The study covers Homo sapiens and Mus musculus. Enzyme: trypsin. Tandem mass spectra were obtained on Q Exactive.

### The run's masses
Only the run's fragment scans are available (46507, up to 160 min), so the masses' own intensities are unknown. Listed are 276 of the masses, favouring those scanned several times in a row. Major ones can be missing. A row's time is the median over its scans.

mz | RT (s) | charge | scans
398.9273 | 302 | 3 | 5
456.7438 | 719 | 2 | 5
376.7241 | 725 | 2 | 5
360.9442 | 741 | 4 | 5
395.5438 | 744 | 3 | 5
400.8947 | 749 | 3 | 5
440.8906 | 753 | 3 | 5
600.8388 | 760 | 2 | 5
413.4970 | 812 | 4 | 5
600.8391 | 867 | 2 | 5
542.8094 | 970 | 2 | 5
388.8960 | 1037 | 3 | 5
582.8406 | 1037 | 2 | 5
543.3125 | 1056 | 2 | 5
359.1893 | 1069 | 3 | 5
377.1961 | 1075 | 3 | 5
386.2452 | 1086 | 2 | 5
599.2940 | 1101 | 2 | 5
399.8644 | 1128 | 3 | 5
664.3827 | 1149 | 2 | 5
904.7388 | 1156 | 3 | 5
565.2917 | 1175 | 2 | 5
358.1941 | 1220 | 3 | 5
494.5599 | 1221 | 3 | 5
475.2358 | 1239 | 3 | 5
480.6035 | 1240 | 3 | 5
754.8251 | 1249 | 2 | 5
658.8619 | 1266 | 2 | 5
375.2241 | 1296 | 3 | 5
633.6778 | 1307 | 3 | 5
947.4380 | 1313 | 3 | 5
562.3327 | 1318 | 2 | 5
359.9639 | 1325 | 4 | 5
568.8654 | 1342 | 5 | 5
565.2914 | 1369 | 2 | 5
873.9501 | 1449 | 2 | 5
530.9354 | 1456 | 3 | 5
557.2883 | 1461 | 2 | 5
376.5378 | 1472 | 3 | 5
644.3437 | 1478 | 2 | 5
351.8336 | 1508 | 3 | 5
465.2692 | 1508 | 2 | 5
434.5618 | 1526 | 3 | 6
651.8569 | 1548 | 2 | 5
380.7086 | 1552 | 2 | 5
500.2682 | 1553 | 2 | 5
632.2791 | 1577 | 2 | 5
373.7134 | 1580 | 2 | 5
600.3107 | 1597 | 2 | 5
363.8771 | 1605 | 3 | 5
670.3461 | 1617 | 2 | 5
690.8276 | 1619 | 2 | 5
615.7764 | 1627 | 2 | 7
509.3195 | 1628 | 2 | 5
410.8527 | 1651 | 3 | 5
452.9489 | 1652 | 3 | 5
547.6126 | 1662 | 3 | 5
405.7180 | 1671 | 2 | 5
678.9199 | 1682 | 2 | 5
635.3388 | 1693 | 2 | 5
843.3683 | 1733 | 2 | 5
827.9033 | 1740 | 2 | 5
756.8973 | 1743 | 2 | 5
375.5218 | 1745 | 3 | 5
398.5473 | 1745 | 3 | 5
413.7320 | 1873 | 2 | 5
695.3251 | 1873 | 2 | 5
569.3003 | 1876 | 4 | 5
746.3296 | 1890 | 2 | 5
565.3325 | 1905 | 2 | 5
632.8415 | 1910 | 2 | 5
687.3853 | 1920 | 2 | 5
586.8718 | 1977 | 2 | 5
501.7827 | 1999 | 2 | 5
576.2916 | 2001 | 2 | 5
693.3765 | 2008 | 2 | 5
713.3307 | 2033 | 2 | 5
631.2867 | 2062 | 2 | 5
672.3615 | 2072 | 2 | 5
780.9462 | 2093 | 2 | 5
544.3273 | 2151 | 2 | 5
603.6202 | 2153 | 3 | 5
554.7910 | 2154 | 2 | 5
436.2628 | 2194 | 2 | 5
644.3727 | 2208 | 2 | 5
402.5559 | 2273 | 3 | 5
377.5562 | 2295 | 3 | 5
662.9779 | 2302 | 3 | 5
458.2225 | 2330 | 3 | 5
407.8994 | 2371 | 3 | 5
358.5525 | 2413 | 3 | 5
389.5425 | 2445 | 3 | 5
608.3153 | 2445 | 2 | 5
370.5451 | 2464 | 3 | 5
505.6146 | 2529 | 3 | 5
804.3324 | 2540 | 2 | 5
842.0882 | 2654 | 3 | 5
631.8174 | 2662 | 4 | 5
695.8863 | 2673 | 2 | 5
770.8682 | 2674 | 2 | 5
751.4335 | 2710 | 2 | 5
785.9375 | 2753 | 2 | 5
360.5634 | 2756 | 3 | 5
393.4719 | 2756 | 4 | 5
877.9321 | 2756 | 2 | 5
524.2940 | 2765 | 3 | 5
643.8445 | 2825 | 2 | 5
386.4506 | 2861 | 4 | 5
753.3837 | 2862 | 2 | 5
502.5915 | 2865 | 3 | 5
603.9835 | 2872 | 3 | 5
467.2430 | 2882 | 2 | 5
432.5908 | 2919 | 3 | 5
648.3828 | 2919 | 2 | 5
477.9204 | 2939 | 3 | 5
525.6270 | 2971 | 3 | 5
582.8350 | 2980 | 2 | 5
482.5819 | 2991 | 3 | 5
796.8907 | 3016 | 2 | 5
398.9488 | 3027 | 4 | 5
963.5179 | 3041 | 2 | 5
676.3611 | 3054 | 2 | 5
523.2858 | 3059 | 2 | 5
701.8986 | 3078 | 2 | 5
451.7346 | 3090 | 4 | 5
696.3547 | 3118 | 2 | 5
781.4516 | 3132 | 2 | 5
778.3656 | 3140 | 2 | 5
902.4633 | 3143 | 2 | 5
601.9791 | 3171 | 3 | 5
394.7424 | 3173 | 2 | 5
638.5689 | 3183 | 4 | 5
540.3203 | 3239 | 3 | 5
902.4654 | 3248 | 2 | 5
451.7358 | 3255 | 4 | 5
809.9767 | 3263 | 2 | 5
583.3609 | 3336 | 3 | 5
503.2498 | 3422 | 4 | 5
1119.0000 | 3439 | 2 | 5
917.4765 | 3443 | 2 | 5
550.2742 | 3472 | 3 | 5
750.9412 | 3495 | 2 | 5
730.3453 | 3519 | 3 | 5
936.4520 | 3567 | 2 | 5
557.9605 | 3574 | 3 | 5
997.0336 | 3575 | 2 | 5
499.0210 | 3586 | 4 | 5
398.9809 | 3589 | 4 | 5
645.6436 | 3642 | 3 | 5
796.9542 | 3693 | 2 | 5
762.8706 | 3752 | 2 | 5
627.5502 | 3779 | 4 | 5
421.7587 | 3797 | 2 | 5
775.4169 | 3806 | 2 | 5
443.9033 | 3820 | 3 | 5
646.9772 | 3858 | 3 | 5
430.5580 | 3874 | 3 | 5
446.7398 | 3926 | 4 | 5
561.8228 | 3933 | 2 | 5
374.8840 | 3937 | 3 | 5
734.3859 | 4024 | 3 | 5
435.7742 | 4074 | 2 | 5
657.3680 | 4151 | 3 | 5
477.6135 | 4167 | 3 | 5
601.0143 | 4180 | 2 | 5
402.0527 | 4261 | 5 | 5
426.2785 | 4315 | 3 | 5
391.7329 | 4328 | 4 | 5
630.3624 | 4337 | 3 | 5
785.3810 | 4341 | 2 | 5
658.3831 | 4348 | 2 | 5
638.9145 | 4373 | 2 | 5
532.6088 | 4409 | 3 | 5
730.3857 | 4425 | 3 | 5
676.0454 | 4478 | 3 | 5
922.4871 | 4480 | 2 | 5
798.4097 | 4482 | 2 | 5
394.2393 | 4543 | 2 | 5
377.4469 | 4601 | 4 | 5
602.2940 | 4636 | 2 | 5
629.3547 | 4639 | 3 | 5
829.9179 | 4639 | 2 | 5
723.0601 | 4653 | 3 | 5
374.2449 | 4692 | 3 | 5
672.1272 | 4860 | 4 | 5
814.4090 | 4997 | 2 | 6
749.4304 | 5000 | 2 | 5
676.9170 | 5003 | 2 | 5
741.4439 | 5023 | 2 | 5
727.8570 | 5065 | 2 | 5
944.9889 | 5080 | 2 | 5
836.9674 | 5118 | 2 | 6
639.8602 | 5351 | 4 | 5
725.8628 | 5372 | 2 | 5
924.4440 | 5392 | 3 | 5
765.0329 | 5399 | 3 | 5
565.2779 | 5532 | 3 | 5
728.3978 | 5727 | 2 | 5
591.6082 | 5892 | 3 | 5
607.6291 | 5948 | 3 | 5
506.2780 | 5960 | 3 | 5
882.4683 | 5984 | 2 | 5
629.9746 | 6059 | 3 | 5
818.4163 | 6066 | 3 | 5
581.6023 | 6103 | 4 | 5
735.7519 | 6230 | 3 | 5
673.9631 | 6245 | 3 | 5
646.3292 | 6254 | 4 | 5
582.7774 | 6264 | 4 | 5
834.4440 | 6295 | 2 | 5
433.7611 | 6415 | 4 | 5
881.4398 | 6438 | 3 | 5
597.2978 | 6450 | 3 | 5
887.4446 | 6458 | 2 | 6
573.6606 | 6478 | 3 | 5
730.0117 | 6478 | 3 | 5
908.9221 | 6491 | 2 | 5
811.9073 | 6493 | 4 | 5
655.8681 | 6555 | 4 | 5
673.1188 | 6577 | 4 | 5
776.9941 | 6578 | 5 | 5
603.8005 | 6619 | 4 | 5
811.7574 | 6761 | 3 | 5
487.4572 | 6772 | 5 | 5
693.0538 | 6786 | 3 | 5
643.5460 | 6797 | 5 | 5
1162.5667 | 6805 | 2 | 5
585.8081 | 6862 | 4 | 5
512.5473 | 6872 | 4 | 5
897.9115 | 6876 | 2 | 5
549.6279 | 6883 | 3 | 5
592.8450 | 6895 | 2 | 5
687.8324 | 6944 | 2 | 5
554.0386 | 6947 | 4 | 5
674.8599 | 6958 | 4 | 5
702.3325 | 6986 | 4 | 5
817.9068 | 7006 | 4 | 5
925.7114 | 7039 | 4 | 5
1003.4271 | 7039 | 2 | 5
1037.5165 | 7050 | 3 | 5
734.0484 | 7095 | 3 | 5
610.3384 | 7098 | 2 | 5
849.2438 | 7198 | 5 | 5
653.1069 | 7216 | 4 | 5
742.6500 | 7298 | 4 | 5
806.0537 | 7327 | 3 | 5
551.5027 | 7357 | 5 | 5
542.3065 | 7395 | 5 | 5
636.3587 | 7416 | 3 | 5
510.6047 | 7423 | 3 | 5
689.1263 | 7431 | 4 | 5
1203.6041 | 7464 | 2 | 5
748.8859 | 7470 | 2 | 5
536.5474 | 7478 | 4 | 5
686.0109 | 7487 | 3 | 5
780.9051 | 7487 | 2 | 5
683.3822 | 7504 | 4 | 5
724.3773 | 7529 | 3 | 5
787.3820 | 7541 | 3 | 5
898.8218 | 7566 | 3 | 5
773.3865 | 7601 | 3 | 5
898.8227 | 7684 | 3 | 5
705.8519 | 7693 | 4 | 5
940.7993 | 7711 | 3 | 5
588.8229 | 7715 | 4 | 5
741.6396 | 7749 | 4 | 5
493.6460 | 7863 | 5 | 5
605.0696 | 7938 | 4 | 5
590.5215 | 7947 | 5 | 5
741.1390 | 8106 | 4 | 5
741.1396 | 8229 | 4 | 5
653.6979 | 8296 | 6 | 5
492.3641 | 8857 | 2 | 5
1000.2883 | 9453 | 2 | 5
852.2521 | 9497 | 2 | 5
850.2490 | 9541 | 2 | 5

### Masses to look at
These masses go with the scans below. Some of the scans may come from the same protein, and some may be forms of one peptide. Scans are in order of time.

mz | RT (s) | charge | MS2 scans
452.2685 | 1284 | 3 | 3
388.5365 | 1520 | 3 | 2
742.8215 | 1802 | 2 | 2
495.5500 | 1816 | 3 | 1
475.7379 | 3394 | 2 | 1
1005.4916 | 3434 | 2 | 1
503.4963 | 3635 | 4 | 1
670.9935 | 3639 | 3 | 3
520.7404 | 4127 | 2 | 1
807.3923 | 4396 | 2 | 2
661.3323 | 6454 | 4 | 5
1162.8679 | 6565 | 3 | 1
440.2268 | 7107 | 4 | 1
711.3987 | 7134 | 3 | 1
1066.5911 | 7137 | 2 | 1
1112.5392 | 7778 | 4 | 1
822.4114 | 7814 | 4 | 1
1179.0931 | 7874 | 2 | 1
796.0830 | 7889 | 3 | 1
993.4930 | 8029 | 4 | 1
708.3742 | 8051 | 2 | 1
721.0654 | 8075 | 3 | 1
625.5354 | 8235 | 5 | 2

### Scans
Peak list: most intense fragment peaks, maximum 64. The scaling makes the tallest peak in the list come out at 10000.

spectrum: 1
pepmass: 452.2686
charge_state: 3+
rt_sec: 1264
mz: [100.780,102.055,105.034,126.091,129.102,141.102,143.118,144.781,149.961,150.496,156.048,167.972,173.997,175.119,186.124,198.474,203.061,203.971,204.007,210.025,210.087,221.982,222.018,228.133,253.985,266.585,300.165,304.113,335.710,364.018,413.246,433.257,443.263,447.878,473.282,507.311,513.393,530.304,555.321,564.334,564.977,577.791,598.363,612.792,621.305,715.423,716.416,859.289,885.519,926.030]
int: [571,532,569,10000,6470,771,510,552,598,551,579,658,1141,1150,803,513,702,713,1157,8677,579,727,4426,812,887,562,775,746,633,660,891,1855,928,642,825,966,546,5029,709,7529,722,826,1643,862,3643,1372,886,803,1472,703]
Interpretation: no peptide assigned

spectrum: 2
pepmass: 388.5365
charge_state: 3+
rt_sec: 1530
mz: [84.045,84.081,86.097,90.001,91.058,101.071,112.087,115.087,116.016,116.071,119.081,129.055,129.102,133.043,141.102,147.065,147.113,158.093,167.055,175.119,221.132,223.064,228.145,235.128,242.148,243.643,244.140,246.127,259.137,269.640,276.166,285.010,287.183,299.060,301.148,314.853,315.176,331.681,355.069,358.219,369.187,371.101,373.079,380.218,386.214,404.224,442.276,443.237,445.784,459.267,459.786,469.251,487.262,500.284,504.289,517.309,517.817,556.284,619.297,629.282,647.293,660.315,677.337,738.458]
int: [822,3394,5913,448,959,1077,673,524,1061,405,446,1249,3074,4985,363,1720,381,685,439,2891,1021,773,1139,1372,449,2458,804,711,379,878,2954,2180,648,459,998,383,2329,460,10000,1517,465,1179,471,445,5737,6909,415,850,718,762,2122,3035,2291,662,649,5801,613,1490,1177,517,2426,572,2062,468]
Interpretation: RSAATC[Carbamidomethyl]LQTR
Assignment confidence: firm
Protein: [Pyruvate dehydrogenase [acetyl-transferring]]-phosphatase 1, mitochondrial (PDP1, Q9P0J1)
Peak assignments: [(84.05, "Q-NH3 immonium"), (86.10, "L/I immonium"), (101.07, "Q immonium"), (112.09, "R-NH3 immonium"), (133.04, "C(cam) immonium"), (158.09, "b(3)^2"), (175.12, "y(1)"), (235.13, "b(5)-H2O^2"), (242.15, "int LQ"), (244.14, "b(2)"), (259.14, "y(2)-NH3"), (276.17, "y(2)"), (287.18, "a(3)"), (315.18, "b(3)"), (358.22, "a(4)"), (369.19, "b(4)-NH3"), (386.21, "b(4)"), (404.22, "y(3)"), (459.27, "a(5)"), (469.25, "b(5)-H2O"), (487.26, "b(5)"), (500.28, "y(4)-NH3"), (517.31, "y(4)"), (619.30, "a(6)"), (629.28, "b(6)-H2O"), (647.29, "b(6)"), (660.32, "y(5)-NH3"), (677.34, "y(5)")]

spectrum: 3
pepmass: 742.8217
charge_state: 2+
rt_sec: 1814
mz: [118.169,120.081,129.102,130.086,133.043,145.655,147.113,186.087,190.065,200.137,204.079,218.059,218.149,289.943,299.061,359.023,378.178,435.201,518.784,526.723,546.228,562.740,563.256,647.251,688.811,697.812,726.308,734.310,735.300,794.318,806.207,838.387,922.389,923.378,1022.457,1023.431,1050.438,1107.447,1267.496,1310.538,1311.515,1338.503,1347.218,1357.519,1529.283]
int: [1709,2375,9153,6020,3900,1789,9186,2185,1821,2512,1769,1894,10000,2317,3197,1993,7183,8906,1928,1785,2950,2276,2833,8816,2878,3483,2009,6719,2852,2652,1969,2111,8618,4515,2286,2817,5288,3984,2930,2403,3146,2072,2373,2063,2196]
Interpretation: GC[Carbamidomethyl]GRTDFQQGC[Carbamidomethyl]AK
Assignment confidence: firm
Protein: Persulfide dioxygenase ETHE1, mitochondrial (ETHE1, O95571)
Peak assignments: [(120.08, "F immonium"), (129.10, "y(1)-H2O"), (130.09, "y(1)-NH3"), (133.04, "C(cam) immonium"), (147.11, "y(1)"), (186.09, "int QG"), (190.07, "a(2)"), (200.14, "y(2)-H2O"), (218.06, "b(2)"), (218.15, "y(2)"), (378.18, "y(3)"), (435.20, "y(4)"), (546.23, "y(5)-NH3"), (563.26, "y(5)"), (647.25, "b(6)"), (734.31, "p-NH3^2"), (794.32, "b(7)"), (838.39, "y(7)"), (922.39, "b(8)"), (1050.44, "b(9)"), (1107.45, "b(10)"), (1267.50, "b(11)")]

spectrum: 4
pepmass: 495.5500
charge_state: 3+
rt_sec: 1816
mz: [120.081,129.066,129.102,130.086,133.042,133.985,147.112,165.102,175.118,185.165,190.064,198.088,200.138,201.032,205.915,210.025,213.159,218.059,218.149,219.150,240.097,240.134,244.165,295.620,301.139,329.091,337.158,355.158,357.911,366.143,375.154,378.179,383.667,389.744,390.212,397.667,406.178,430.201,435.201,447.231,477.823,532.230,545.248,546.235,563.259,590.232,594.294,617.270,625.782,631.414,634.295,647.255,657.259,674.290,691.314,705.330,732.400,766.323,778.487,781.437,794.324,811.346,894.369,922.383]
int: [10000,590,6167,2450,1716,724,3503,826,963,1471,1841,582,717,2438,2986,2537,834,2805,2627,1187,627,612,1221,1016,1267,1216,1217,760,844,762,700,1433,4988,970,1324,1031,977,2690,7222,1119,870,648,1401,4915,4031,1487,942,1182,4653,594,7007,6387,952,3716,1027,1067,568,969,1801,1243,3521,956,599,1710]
The same neutral mass as scan 3, at another charge and at about the same time. Recurring here: scan 3's b(6), b(7), b(8), y(1), y(2), y(3), y(4) and y(5).
Interpretation: GC[Carbamidomethyl]GRTDFQQGC[Carbamidomethyl]AK
Assignment confidence: firm
Protein: Persulfide dioxygenase ETHE1, mitochondrial (ETHE1, O95571)
Peak assignments: [(120.08, "F immonium"), (129.10, "y(1)-H2O"), (130.09, "y(1)-NH3"), (133.04, "C(cam) immonium"), (147.11, "y(1)"), (190.06, "a(2)"), (200.14, "y(2)-H2O"), (218.06, "b(2)"), (218.15, "y(2)"), (378.18, "y(3)"), (397.67, "b(7)^2"), (430.20, "int GRTD"), (435.20, "y(4)"), (532.23, "b(5)"), (546.24, "y(5)-NH3"), (563.26, "y(5)"), (625.78, "y(11)-NH3^2"), (634.30, "y(11)^2"), (647.26, "b(6)"), (674.29, "y(6)-NH3"), (691.31, "y(6)"), (766.32, "a(7)"), (794.32, "b(7)"), (922.38, "b(8)")]

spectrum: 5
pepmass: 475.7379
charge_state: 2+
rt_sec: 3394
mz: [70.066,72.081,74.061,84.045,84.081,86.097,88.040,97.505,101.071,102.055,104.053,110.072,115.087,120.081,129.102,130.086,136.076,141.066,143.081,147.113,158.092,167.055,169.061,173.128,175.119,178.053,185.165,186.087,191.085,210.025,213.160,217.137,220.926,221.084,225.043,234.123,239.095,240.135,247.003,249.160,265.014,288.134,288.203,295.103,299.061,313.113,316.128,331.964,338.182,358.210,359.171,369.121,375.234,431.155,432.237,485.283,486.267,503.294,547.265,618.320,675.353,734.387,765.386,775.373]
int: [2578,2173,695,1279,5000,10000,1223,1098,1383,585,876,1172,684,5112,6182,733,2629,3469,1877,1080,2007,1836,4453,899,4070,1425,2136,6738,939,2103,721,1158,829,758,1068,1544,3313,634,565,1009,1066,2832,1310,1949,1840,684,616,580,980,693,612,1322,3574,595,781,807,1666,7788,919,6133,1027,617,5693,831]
Interpretation: ANFDQSLR
Assignment confidence: firm
Protein: Lipoyl synthase, mitochondrial (LIAS, O43766)
Peak assignments: [(84.05, "Q-NH3 immonium"), (86.10, "L/I immonium"), (88.04, "D immonium"), (101.07, "Q immonium"), (120.08, "F immonium"), (158.09, "a(2)"), (169.06, "b(2)-NH3"), (175.12, "y(1)"), (186.09, "b(2)"), (288.20, "y(2)"), (316.13, "b(3)-NH3"), (358.21, "y(3)-NH3"), (375.23, "y(3)"), (431.16, "b(4)-NH3"), (485.28, "y(4)-H2O"), (486.27, "y(4)-NH3"), (503.29, "y(4)"), (618.32, "y(5)"), (765.39, "y(6)")]

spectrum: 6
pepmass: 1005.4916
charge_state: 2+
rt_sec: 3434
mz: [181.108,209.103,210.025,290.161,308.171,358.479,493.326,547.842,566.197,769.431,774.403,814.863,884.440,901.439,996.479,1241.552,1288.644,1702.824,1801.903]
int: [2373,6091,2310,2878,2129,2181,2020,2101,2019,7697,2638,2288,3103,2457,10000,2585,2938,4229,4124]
Interpretation: HAVGNNEFGTVDHERLSK
Assignment confidence: tentative
Protein: [Pyruvate dehydrogenase [acetyl-transferring]]-phosphatase 1, mitochondrial (PDP1, Q9P0J1), if the peptide is right
Peak assignments: [(181.11, "a(2)"), (209.10, "b(2)"), (290.16, "b(3)-H2O"), (308.17, "b(3)"), (769.43, "y(6)"), (901.44, "y(16)^2"), (996.48, "p-H2O^2"), (1241.55, "b(12)"), (1288.64, "y(11)"), (1702.82, "y(15)"), (1801.90, "y(16)")]

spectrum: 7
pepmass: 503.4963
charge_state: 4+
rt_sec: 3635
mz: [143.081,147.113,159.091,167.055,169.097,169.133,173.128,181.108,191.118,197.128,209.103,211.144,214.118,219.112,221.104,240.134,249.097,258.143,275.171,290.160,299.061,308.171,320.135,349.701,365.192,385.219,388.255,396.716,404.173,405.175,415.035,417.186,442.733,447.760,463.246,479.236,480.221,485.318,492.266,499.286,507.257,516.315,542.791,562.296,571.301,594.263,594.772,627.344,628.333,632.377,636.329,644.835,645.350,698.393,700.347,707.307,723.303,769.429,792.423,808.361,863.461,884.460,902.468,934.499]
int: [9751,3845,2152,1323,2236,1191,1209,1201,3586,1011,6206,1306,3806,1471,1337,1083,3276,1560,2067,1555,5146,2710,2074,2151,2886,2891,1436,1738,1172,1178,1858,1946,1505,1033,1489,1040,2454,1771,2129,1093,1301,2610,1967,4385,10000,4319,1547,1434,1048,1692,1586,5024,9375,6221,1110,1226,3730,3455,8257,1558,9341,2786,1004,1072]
Interpretation: HAVGNN[Deamidated]EFGTVDHERLSK
Assignment confidence: tentative
Could also be: HAVGN[Deamidated]NEFGTVDHERLSK [tentative]
Protein: [Pyruvate dehydrogenase [acetyl-transferring]]-phosphatase 1, mitochondrial (PDP1, Q9P0J1)
Peak assignments, taking the likeliest candidate: [(147.11, "y(1)"), (181.11, "a(2)"), (209.10, "b(2)"), (240.13, "int GTV-H2O"), (258.14, "int GTV"), (290.16, "b(3)-H2O"), (308.17, "b(3)"), (365.19, "b(4)"), (385.22, "y(6)^2"), (442.73, "y(7)^2"), (479.24, "b(5)"), (485.32, "y(4)-H2O"), (492.27, "y(8)^2"), (542.79, "y(9)^2"), (562.30, "y(10)-H2O^2"), (571.30, "y(10)^2"), (594.26, "b(6)"), (632.38, "y(5)"), (644.84, "y(11)^2"), (700.35, "y(12)-H2O^2"), (723.30, "b(7)"), (769.43, "y(6)"), (884.46, "y(7)")]

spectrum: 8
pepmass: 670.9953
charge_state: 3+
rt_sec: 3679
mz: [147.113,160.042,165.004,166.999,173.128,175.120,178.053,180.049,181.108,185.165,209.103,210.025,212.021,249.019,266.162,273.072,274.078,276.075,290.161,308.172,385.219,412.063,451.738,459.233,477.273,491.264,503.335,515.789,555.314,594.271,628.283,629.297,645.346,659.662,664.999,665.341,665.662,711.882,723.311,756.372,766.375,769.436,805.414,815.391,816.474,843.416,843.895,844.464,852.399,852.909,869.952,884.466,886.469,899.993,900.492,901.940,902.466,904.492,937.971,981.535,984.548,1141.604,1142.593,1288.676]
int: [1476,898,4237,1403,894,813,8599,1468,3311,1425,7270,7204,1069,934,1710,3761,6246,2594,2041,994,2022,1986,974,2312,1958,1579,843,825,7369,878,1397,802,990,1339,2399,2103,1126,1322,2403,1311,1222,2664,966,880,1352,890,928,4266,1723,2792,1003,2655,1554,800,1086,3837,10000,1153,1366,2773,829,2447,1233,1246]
Interpretation: HAVGN[Deamidated]NEFGTVDHERLSK
Assignment confidence: fair
Could also be: HAVGNN[Deamidated]EFGTVDHERLSK [speculative]
Protein: [Pyruvate dehydrogenase [acetyl-transferring]]-phosphatase 1, mitochondrial (PDP1, Q9P0J1)
Peak assignments, taking the likeliest candidate: [(147.11, "y(1)"), (181.11, "a(2)"), (209.10, "b(2)"), (290.16, "b(3)-H2O"), (308.17, "b(3)"), (385.22, "y(6)^2"), (503.34, "y(4)"), (594.27, "b(6)"), (665.00, "p-H2O^3"), (723.31, "b(7)"), (766.38, "y(13)^2"), (769.44, "y(6)"), (815.39, "y(14)-NH3^2"), (843.90, "y(15)-NH3^2"), (852.40, "y(15)^2"), (852.91, "y(15)^2 iso1"), (884.47, "y(7)"), (901.94, "y(16)^2"), (1141.60, "y(10)"), (1288.68, "y(11)")]

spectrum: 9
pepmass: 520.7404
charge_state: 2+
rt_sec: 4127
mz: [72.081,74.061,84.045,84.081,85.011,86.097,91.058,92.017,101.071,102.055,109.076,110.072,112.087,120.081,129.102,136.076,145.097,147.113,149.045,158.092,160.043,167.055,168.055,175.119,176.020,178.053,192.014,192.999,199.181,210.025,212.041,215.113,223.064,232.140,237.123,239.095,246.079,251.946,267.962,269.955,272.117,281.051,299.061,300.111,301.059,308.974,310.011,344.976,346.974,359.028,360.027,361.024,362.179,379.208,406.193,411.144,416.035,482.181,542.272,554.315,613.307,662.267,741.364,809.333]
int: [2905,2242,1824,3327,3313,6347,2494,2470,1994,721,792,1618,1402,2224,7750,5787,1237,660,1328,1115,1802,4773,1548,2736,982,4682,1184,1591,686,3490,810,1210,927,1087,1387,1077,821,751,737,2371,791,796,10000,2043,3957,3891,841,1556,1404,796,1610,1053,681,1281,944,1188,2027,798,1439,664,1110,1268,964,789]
Interpretation: unassigned

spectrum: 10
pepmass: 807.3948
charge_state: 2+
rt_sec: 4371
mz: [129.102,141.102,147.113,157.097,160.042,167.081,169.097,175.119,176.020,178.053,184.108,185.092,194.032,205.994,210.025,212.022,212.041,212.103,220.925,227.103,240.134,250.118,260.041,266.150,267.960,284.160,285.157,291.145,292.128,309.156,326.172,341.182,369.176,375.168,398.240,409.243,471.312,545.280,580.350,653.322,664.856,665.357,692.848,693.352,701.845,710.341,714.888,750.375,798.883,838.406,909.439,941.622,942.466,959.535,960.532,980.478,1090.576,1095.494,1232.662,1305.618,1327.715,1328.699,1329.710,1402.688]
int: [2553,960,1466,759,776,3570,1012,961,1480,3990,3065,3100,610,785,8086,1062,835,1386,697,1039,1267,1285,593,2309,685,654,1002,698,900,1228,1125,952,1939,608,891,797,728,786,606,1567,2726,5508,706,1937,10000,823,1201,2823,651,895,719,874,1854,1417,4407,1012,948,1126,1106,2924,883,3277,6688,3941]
Interpretation: NPPPLDASEPYNTAK
Assignment confidence: firm
Protein: Lipoyl synthase, mitochondrial (LIAS, O43766)
Peak assignments: [(129.10, "y(1)-H2O"), (147.11, "y(1)"), (184.11, "a(2)"), (212.10, "b(2)"), (291.15, "b(3)-H2O"), (292.13, "b(3)-NH3"), (309.16, "b(3)"), (326.17, "int PLD"), (375.17, "int PYN"), (653.32, "y(12)^2"), (692.85, "y(13)-H2O^2"), (693.35, "y(6)"), (701.85, "y(13)^2"), (750.38, "y(14)^2"), (798.88, "p-NH3^2"), (909.44, "y(8)"), (980.48, "y(9)"), (1095.49, "y(10)"), (1305.62, "y(12)"), (1402.69, "y(13)")]

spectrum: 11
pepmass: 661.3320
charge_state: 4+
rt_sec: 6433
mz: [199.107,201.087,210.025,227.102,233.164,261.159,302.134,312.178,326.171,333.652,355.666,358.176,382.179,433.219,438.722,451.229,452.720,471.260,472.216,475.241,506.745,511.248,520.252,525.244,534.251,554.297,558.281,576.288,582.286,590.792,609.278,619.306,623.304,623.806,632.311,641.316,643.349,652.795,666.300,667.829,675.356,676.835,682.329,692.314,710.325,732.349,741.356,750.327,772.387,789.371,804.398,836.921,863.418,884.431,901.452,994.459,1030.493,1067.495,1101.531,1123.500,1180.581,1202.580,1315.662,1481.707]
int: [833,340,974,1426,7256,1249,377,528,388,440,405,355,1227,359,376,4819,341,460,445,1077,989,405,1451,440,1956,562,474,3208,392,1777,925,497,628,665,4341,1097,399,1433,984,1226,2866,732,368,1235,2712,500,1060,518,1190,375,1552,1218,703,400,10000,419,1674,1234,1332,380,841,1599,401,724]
Interpretation: FIPPNYHTPPYLTAEPEVTYHR
Assignment confidence: firm
Protein: [Pyruvate dehydrogenase [acetyl-transferring]]-phosphatase 1, mitochondrial (PDP1, Q9P0J1)
Peak assignments: [(199.11, "int TP"), (201.09, "int AE"), (227.10, "int EP"), (233.16, "a(2)"), (261.16, "b(2)"), (302.13, "int TAE"), (312.18, "y(2)"), (326.17, "int PEV"), (358.18, "int PPY"), (433.22, "int HTPP"), (451.23, "y(7)^2"), (471.26, "int PPYL"), (472.22, "int PPNY"), (475.24, "y(3)"), (506.75, "y(8)-H2O^2"), (558.28, "y(14)^3"), (576.29, "y(4)"), (609.28, "int PPNYH"), (643.35, "int PPYLTA"), (675.36, "y(5)"), (710.33, "int PPNYHT"), (804.40, "y(6)"), (836.92, "y(14)^2"), (884.43, "y(7)-NH3"), (901.45, "y(7)"), (1030.49, "y(8)"), (1101.53, "y(9)"), (1202.58, "y(10)"), (1315.66, "y(11)")]

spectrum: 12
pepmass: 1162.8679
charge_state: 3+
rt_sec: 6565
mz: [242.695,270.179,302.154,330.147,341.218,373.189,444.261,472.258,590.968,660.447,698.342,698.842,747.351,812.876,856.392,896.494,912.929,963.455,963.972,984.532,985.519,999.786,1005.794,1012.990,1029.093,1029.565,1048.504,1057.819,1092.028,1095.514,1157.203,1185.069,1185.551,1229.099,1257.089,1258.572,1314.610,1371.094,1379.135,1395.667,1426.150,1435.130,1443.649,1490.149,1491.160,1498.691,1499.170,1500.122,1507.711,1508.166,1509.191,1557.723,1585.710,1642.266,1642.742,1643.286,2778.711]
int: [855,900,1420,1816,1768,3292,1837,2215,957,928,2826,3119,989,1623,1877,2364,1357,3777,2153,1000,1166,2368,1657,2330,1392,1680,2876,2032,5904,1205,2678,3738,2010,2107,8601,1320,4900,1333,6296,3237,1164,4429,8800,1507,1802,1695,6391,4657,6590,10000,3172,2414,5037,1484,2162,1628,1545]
Interpretation: AMLGVQ[Deamidated]EEDGSWSAVTLSNDHNAQNERELER
Assignment confidence: tentative
Could also be: AMLGVQEEDGSWSAVTLSNDHNAQNERELER picked at isotope +1 [tentative]
Protein: [Pyruvate dehydrogenase [acetyl-transferring]]-phosphatase 1, mitochondrial (PDP1, Q9P0J1)
Peak assignments, taking the likeliest candidate: [(270.18, "int LGV"), (302.15, "int MLG"), (373.19, "b(4)"), (444.26, "a(5)"), (472.26, "b(5)"), (698.34, "y(11)^2"), (698.84, "y(11)^2 iso1"), (747.35, "y(12)-NH3^2"), (812.88, "y(13)^2"), (856.39, "y(14)^2"), (912.93, "y(15)^2"), (963.46, "y(16)^2"), (1012.99, "y(17)^2"), (1048.50, "y(18)^2"), (1092.03, "y(19)^2"), (1157.20, "p-NH3^3"), (1185.07, "y(20)^2"), (1257.09, "y(22)^2"), (1314.61, "y(23)^2"), (1379.14, "y(24)^2"), (1395.67, "y(11)"), (1435.13, "y(25)-NH3^2"), (1443.65, "y(25)^2"), (1499.17, "y(26)-H2O^2"), (1508.17, "y(26)^2"), (1557.72, "y(27)^2"), (1642.74, "y(29)^2")]

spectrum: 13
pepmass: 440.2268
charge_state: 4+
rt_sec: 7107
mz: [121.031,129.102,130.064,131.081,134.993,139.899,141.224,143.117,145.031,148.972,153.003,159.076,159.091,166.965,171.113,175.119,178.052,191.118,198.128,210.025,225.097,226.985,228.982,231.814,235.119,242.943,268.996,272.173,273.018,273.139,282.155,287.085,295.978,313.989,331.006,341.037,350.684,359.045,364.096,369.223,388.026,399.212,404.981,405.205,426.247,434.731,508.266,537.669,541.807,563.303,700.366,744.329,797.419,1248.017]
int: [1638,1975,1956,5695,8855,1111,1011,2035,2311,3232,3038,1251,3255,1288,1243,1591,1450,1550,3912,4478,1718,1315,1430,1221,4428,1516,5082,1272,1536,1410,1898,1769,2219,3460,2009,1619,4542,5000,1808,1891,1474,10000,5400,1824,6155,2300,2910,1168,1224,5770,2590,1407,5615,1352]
Interpretation: SADWLGLFAPHHGPPR
Assignment confidence: firm
Protein: Acyl-coenzyme A diphosphatase NUDT19 (NUDT19, A8MXV4)
Peak assignments: [(131.08, "a(2)"), (159.08, "b(2)"), (159.09, "W immonium"), (175.12, "y(1)"), (272.17, "y(2)"), (282.16, "y(5)^2"), (350.68, "y(6)^2"), (369.22, "y(3)"), (399.21, "y(7)^2"), (426.25, "y(4)"), (434.73, "y(8)^2"), (508.27, "y(9)^2"), (563.30, "y(5)"), (700.37, "y(6)"), (797.42, "y(7)")]

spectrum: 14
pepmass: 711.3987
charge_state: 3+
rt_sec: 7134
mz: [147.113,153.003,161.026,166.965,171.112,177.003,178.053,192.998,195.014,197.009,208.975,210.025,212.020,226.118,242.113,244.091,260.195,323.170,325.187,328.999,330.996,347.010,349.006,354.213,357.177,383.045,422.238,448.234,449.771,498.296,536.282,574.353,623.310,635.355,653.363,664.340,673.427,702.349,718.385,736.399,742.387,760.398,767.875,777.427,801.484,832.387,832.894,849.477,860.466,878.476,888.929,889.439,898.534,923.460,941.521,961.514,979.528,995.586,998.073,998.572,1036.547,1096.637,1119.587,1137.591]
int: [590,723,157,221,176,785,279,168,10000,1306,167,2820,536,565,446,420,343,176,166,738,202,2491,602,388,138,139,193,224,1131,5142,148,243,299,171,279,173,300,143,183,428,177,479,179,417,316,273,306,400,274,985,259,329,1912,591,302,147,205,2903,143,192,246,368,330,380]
Interpretation: ASTPQKFYLTPPQVNSILK
Assignment confidence: firm
Protein: [Pyruvate dehydrogenase [acetyl-transferring]]-phosphatase 1, mitochondrial (PDP1, Q9P0J1)
Peak assignments: [(147.11, "y(1)"), (242.11, "b(3)-H2O"), (260.20, "y(2)"), (323.17, "int PPQ"), (325.19, "int PQV"), (354.21, "int PQK"), (357.18, "b(4)"), (422.24, "int PPQV"), (449.77, "y(8)^2"), (498.30, "y(9)^2"), (536.28, "int PPQVN"), (574.35, "y(5)"), (623.31, "int PPQVNS"), (664.34, "int PQKFY"), (673.43, "y(6)"), (742.39, "b(7)-H2O"), (760.40, "b(7)"), (777.43, "int PQKFYL"), (801.48, "y(7)"), (898.53, "y(8)"), (923.46, "b(8)"), (995.59, "y(9)"), (1036.55, "b(9)"), (1096.64, "y(10)"), (1119.59, "b(10)-H2O"), (1137.59, "b(10)")]

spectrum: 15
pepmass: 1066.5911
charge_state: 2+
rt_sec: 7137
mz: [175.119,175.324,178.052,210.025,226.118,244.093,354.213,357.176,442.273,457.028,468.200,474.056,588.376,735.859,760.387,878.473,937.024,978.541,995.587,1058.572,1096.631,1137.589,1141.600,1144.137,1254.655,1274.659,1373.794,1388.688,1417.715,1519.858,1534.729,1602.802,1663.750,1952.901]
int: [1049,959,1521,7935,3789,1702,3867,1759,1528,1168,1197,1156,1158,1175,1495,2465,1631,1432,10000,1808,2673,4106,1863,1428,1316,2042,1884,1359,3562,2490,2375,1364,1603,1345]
Same neutral mass as scan 14, in a different charge state and at about the same time. The peaks in common include scan 14's b(4), b(7), b(10), y(9) and y(10).
Interpretation: ASTPQKFYLTPPQVNSILK
Assignment confidence: good
Protein: [Pyruvate dehydrogenase [acetyl-transferring]]-phosphatase 1, mitochondrial (PDP1, Q9P0J1)
Peak assignments: [(354.21, "int PQK"), (357.18, "b(4)"), (468.20, "b(5)-NH3"), (760.39, "b(7)"), (937.02, "y(16)^2"), (978.54, "y(17)-H2O^2"), (995.59, "y(9)"), (1096.63, "y(10)"), (1137.59, "b(10)"), (1519.86, "y(13)")]

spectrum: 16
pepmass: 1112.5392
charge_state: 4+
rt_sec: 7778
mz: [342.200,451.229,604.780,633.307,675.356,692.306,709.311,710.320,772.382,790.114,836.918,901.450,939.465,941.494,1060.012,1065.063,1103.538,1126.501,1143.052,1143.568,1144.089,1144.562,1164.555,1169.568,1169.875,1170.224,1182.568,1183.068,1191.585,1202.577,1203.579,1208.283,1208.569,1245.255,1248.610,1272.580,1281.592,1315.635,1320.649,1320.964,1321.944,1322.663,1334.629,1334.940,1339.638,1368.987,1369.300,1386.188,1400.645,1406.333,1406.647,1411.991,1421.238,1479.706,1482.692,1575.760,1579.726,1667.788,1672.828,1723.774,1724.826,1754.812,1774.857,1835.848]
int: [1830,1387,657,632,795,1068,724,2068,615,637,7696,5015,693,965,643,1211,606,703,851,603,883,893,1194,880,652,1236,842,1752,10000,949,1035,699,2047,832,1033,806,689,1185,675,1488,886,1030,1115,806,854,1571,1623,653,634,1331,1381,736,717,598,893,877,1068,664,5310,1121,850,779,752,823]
Interpretation: VIESGPDQLNDNEYTKFIPPNYHTPPYLTAEPEVTYHR picked at isotope +2
Assignment confidence: tentative
Could also be: VIESGPDQLNDN[Deamidated]EYTKFIPPNYHTPPYLTAEPEVTYHR picked at isotope +1 [speculative]; VIESGPDQLN[Deamidated]DNEYTKFIPPNYHTPPYLTAEPEVTYHR picked at isotope +1 [speculative]
Protein: [Pyruvate dehydrogenase [acetyl-transferring]]-phosphatase 1, mitochondrial (PDP1, Q9P0J1)
Peak assignments, taking the likeliest candidate: [(342.20, "b(3)"), (451.23, "y(7)^2"), (675.36, "y(5)"), (710.32, "int PPNYHT"), (836.92, "y(14)^2"), (901.45, "y(7)"), (1143.05, "y(19)^2"), (1182.57, "y(20)-H2O^2"), (1183.07, "y(20)-NH3^2"), (1191.59, "y(20)^2"), (1202.58, "y(10)"), (1203.58, "y(10) iso1"), (1339.64, "y(34)^3"), (1672.83, "y(14)")]

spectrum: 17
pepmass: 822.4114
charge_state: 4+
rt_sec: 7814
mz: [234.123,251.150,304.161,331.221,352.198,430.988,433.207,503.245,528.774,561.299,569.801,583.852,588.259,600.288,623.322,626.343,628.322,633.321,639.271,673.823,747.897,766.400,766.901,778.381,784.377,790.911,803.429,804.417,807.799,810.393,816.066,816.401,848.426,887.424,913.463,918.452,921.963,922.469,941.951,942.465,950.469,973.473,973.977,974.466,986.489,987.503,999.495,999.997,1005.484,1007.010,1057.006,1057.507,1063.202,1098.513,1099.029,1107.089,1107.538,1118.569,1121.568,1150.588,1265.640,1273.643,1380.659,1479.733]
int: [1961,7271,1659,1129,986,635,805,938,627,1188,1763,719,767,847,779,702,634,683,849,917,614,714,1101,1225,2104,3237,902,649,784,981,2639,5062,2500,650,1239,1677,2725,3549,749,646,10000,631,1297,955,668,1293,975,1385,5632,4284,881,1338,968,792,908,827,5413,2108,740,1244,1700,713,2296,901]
Interpretation: VPEFDGKNVSSILGFDSNQLPANAPIEDRR picked at isotope +1
Assignment confidence: good
Protein: [Pyruvate dehydrogenase [acetyl-transferring]]-phosphatase 1, mitochondrial (PDP1, Q9P0J1)
Peak assignments: [(331.22, "y(2)"), (433.21, "int LGFD"), (569.80, "y(10)^2"), (588.26, "b(5)"), (626.34, "y(11)^2"), (628.32, "b(12)-H2O^2"), (790.91, "y(14)^2"), (848.43, "y(15)^2"), (887.42, "b(8)"), (921.96, "y(16)^2"), (922.47, "y(16)^2 iso1"), (941.95, "y(17)-NH3^2"), (950.47, "y(17)^2"), (986.49, "b(9)"), (987.50, "y(27)^3"), (1007.01, "y(18)^2"), (1121.57, "y(10)-NH3"), (1150.59, "y(21)^2"), (1273.64, "b(12)")]

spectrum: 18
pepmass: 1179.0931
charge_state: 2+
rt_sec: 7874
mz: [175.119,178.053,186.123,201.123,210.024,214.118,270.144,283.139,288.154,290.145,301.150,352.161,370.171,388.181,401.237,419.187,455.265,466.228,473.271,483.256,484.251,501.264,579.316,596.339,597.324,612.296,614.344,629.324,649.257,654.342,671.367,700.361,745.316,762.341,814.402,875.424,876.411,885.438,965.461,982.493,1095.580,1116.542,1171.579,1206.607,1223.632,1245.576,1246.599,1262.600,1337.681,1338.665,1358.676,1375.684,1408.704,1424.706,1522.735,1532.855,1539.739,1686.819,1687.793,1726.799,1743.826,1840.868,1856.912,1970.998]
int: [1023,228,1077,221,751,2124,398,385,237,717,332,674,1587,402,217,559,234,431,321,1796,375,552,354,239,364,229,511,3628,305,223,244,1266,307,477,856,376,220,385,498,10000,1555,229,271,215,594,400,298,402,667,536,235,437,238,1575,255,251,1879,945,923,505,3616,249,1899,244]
Interpretation: NVSSILGFDSNQLPANAPIEDR
Assignment confidence: firm
Protein: [Pyruvate dehydrogenase [acetyl-transferring]]-phosphatase 1, mitochondrial (PDP1, Q9P0J1)
Peak assignments: [(175.12, "y(1)"), (186.12, "a(2)"), (201.12, "int SI"), (214.12, "b(2)"), (270.14, "int SSI-H2O"), (283.14, "b(3)-H2O"), (288.15, "int SSI"), (290.15, "y(2)"), (301.15, "b(3)"), (370.17, "b(4)-H2O"), (388.18, "b(4)"), (401.24, "int SSIL"), (419.19, "y(3)"), (473.27, "a(5)"), (483.26, "b(5)-H2O"), (501.26, "b(5)"), (596.34, "b(6)-H2O"), (597.32, "b(6)-NH3"), (612.30, "y(5)-NH3"), (614.34, "b(6)"), (629.32, "y(5)"), (654.34, "b(7)-NH3"), (671.37, "b(7)"), (700.36, "y(6)"), (814.40, "y(7)"), (885.44, "y(8)"), (965.46, "y(9)-NH3"), (982.49, "y(9)"), (1095.58, "y(10)"), (1206.61, "y(11)-NH3"), (1223.63, "y(11)"), (1245.58, "b(12)-NH3"), (1262.60, "b(12)"), (1337.68, "y(12)"), (1375.68, "b(13)"), (1424.71, "y(13)"), (1539.74, "y(14)"), (1686.82, "y(15)"), (1726.80, "y(16)-NH3"), (1743.83, "y(16)"), (1856.91, "y(17)")]

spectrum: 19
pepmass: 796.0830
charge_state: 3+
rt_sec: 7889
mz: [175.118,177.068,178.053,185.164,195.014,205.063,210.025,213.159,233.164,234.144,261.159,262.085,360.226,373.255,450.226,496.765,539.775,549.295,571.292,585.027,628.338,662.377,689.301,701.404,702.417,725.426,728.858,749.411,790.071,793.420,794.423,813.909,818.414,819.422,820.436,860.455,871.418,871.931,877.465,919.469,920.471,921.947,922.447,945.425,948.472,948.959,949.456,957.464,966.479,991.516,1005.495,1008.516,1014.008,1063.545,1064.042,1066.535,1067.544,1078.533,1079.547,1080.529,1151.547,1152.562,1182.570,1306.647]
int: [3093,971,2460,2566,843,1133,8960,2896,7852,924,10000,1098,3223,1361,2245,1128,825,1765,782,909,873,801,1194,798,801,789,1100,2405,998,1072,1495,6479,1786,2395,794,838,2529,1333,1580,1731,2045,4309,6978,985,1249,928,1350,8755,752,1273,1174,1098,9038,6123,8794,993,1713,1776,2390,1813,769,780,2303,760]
Interpretation: FLVLATDGLWETMHRQDVVR
Assignment confidence: firm
Protein: [Pyruvate dehydrogenase [acetyl-transferring]]-phosphatase 1, mitochondrial (PDP1, Q9P0J1)
Peak assignments: [(175.12, "y(1)"), (185.16, "int LV-CO"), (213.16, "int LV"), (233.16, "a(2)"), (261.16, "b(2)"), (360.23, "b(3)"), (373.26, "y(3)"), (571.29, "y(9)^2"), (728.86, "y(11)^2"), (790.07, "p-H2O^3"), (813.91, "y(13)^2"), (871.42, "y(14)^2"), (921.95, "y(15)^2"), (922.45, "y(15)^2 iso1"), (948.96, "y(16)-NH3^2"), (949.46, "y(16)-NH3^2 iso1"), (957.46, "y(16)^2"), (1005.50, "y(17)-NH3^2"), (1014.01, "y(17)^2"), (1063.55, "y(18)^2"), (1064.04, "y(18)^2 iso1")]

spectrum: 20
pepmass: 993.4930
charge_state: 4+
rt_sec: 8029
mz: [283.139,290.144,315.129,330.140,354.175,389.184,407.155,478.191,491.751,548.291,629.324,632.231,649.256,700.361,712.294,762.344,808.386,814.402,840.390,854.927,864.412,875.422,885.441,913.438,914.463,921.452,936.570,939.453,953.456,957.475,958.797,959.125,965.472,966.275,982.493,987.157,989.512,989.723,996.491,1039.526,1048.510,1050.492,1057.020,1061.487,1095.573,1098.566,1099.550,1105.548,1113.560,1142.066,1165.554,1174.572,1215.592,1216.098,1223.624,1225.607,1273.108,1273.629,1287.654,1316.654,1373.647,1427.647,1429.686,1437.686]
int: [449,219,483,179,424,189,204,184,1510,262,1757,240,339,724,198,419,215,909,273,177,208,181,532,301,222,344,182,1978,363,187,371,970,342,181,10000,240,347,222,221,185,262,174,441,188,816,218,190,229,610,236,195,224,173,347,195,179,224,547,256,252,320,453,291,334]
Interpretation: ANEYSFKVPEFDGKNVSSILGFDSNQLPANAPIEDR picked at isotope +2
Assignment confidence: firm
Protein: [Pyruvate dehydrogenase [acetyl-transferring]]-phosphatase 1, mitochondrial (PDP1, Q9P0J1)
Peak assignments: [(283.14, "int PAN"), (290.14, "y(2)"), (315.13, "b(3)"), (330.14, "int SNQ"), (354.18, "int PANA"), (407.16, "int NEY"), (478.19, "b(4)"), (491.75, "y(9)^2"), (548.29, "y(10)^2"), (629.32, "y(5)"), (700.36, "y(6)"), (712.29, "b(6)"), (814.40, "y(7)"), (840.39, "b(7)"), (885.44, "y(8)"), (913.44, "b(16)^2"), (921.45, "b(8)-H2O"), (939.45, "b(8)"), (958.80, "b(26)^3"), (959.13, "b(26)^3 iso1"), (965.47, "y(9)-NH3"), (982.49, "y(9)"), (996.49, "b(27)^3"), (1048.51, "b(19)-NH3^2"), (1057.02, "b(19)^2"), (1095.57, "y(10)"), (1113.56, "b(20)^2"), (1142.07, "b(21)^2"), (1165.55, "b(10)"), (1215.59, "b(22)^2"), (1216.10, "b(22)^2 iso1"), (1223.62, "y(11)"), (1273.11, "b(23)^2"), (1316.65, "b(24)^2"), (1373.65, "b(25)^2"), (1427.65, "b(12)"), (1437.69, "b(26)^2")]

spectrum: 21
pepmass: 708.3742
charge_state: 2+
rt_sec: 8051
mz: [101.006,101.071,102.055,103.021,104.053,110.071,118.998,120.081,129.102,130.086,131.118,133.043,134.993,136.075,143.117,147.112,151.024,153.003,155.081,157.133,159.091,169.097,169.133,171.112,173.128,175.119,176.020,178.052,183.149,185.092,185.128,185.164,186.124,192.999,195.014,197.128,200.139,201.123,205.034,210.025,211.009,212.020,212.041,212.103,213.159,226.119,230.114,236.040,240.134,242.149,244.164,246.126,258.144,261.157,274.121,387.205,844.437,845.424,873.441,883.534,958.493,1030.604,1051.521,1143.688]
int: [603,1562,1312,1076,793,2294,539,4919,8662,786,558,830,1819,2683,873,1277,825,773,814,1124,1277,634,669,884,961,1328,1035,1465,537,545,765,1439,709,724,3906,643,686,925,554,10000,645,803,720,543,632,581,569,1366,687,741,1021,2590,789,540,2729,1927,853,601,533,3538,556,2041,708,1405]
Interpretation: unidentified

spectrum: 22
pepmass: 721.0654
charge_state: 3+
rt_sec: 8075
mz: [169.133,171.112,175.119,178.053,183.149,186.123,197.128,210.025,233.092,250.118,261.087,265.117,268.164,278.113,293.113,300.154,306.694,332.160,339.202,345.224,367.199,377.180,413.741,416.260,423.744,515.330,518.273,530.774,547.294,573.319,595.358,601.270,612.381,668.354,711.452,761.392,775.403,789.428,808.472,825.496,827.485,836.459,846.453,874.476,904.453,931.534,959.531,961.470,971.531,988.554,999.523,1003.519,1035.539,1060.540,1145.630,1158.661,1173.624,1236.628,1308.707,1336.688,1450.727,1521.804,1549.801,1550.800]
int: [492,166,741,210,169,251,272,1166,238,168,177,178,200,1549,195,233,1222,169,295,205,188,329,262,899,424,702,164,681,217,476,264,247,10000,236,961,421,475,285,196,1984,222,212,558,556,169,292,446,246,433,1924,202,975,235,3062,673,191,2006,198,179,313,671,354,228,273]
Interpretation: VDLRNYLEGIYNVPVAAVR
Assignment confidence: firm
Protein: Large ribosomal subunit protein uL23m (MRPL23, Q16540)
Peak assignments: [(169.13, "int VP-CO"), (171.11, "int GI"), (175.12, "y(1)"), (197.13, "int VP"), (250.12, "int NY-CO"), (268.16, "int PVA"), (278.11, "int NY"), (300.15, "int LEG"), (306.69, "y(6)^2"), (339.20, "int PVAA"), (345.22, "y(3)"), (377.18, "int YNV"), (416.26, "y(4)"), (515.33, "y(5)"), (530.77, "b(9)^2"), (547.29, "int LRNY"), (595.36, "y(6)-NH3"), (612.38, "y(6)"), (711.45, "y(7)"), (761.39, "b(6)"), (775.40, "b(13)^2"), (808.47, "y(8)-NH3"), (825.50, "y(8)"), (874.48, "b(7)"), (971.53, "y(9)-NH3"), (988.55, "y(9)"), (1003.52, "b(8)"), (1060.54, "b(9)"), (1145.63, "a(10)"), (1158.66, "y(11)"), (1173.62, "b(10)"), (1336.69, "b(11)"), (1450.73, "b(12)"), (1521.80, "a(13)"), (1549.80, "b(13)"), (1550.80, "b(13) iso1")]

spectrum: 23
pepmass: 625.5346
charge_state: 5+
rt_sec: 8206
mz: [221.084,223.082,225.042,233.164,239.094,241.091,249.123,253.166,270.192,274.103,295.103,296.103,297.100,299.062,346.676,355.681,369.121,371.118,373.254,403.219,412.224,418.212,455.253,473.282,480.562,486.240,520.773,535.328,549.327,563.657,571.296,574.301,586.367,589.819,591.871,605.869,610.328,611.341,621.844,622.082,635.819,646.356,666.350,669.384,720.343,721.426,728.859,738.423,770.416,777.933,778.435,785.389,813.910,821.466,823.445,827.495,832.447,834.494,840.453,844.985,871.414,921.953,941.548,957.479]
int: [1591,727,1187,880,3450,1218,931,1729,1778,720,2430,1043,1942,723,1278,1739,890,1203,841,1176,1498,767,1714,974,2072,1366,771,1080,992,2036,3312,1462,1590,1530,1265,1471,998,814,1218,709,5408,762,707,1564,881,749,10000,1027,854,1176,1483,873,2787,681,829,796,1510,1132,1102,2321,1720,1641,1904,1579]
Relative to scan 19, this peptide measures about 737.41 Da heavier. Recurring here: scan 19's y(3), y(9)^2, y(11)^2, y(13)^2, y(14)^2 and y(15)^2.
Interpretation: LRPQDKFLVLATDGLWETMHRQDVVR
Assignment confidence: firm
Protein: [Pyruvate dehydrogenase [acetyl-transferring]]-phosphatase 1, mitochondrial (PDP1, Q9P0J1)
Peak assignments: [(253.17, "b(2)-NH3"), (270.19, "b(2)"), (274.10, "int TDG"), (373.25, "y(3)"), (455.25, "y(7)^2"), (486.24, "y(11)^3"), (520.77, "y(8)^2"), (549.33, "b(9)^2"), (571.30, "y(9)^2"), (605.87, "b(10)^2"), (610.33, "b(5)"), (635.82, "y(10)^2"), (720.34, "y(11)-NH3^2"), (728.86, "y(11)^2"), (738.42, "b(6)"), (777.93, "b(14)^2"), (778.44, "b(14)^2 iso1"), (813.91, "y(13)^2"), (871.41, "y(14)^2"), (921.95, "y(15)^2")]

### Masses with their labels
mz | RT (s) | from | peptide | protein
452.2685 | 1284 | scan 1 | unknown | -
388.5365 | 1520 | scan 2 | RSAATC[Carbamidomethyl]LQTR | PDP1
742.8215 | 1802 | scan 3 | GC[Carbamidomethyl]GRTDFQQGC[Carbamidomethyl]AK | ETHE1
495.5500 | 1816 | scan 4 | GC[Carbamidomethyl]GRTDFQQGC[Carbamidomethyl]AK | ETHE1
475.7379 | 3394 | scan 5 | ANFDQSLR | LIAS
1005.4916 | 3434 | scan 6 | HAVGNNEFGTVDHERLSK (uncertain) | PDP1, if the peptide is right
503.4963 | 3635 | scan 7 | HAVGNN[Deamidated]EFGTVDHERLSK (site uncertain) | PDP1
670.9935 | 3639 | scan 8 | HAVGN[Deamidated]NEFGTVDHERLSK (site uncertain) | PDP1
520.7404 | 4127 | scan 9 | unknown | -
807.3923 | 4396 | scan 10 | NPPPLDASEPYNTAK | LIAS
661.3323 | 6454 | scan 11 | FIPPNYHTPPYLTAEPEVTYHR | PDP1
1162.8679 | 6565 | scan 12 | AMLGVQ[Deamidated]EEDGSWSAVTLSNDHNAQNERELER (uncertain) | PDP1
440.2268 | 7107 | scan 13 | SADWLGLFAPHHGPPR | NUDT19
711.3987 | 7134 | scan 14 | ASTPQKFYLTPPQVNSILK | PDP1
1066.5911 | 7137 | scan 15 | ASTPQKFYLTPPQVNSILK | PDP1
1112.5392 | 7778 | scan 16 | VIESGPDQLNDNEYTKFIPPNYHTPPYLTAEPEVTYHR picked at isotope +2 (uncertain) | PDP1
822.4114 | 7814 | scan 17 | VPEFDGKNVSSILGFDSNQLPANAPIEDRR picked at isotope +1 | PDP1
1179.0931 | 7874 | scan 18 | NVSSILGFDSNQLPANAPIEDR | PDP1
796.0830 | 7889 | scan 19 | FLVLATDGLWETMHRQDVVR | PDP1
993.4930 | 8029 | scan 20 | ANEYSFKVPEFDGKNVSSILGFDSNQLPANAPIEDR picked at isotope +2 | PDP1
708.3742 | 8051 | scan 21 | unknown | -
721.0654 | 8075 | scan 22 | VDLRNYLEGIYNVPVAAVR | MRPL23
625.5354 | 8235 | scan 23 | LRPQDKFLVLATDGLWETMHRQDVVR | PDP1

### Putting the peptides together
- Scans 2, 7, 8, 11, 12, 14, 15, 16, 17, 18, 19, 20 and 23: 11 peptides of [Pyruvate dehydrogenase [acetyl-transferring]]-phosphatase 1, mitochondrial (PDP1, Q9P0J1). These scans cover residues 72-136, 294-324, 368-431 and 485-502 of its 537 residues. Scan 6 may belong here too.
- Scans 5 and 10: 2 peptides of Lipoyl synthase, mitochondrial (LIAS, O43766). These scans cover residues 151-165 and 253-260 of its 372 residues.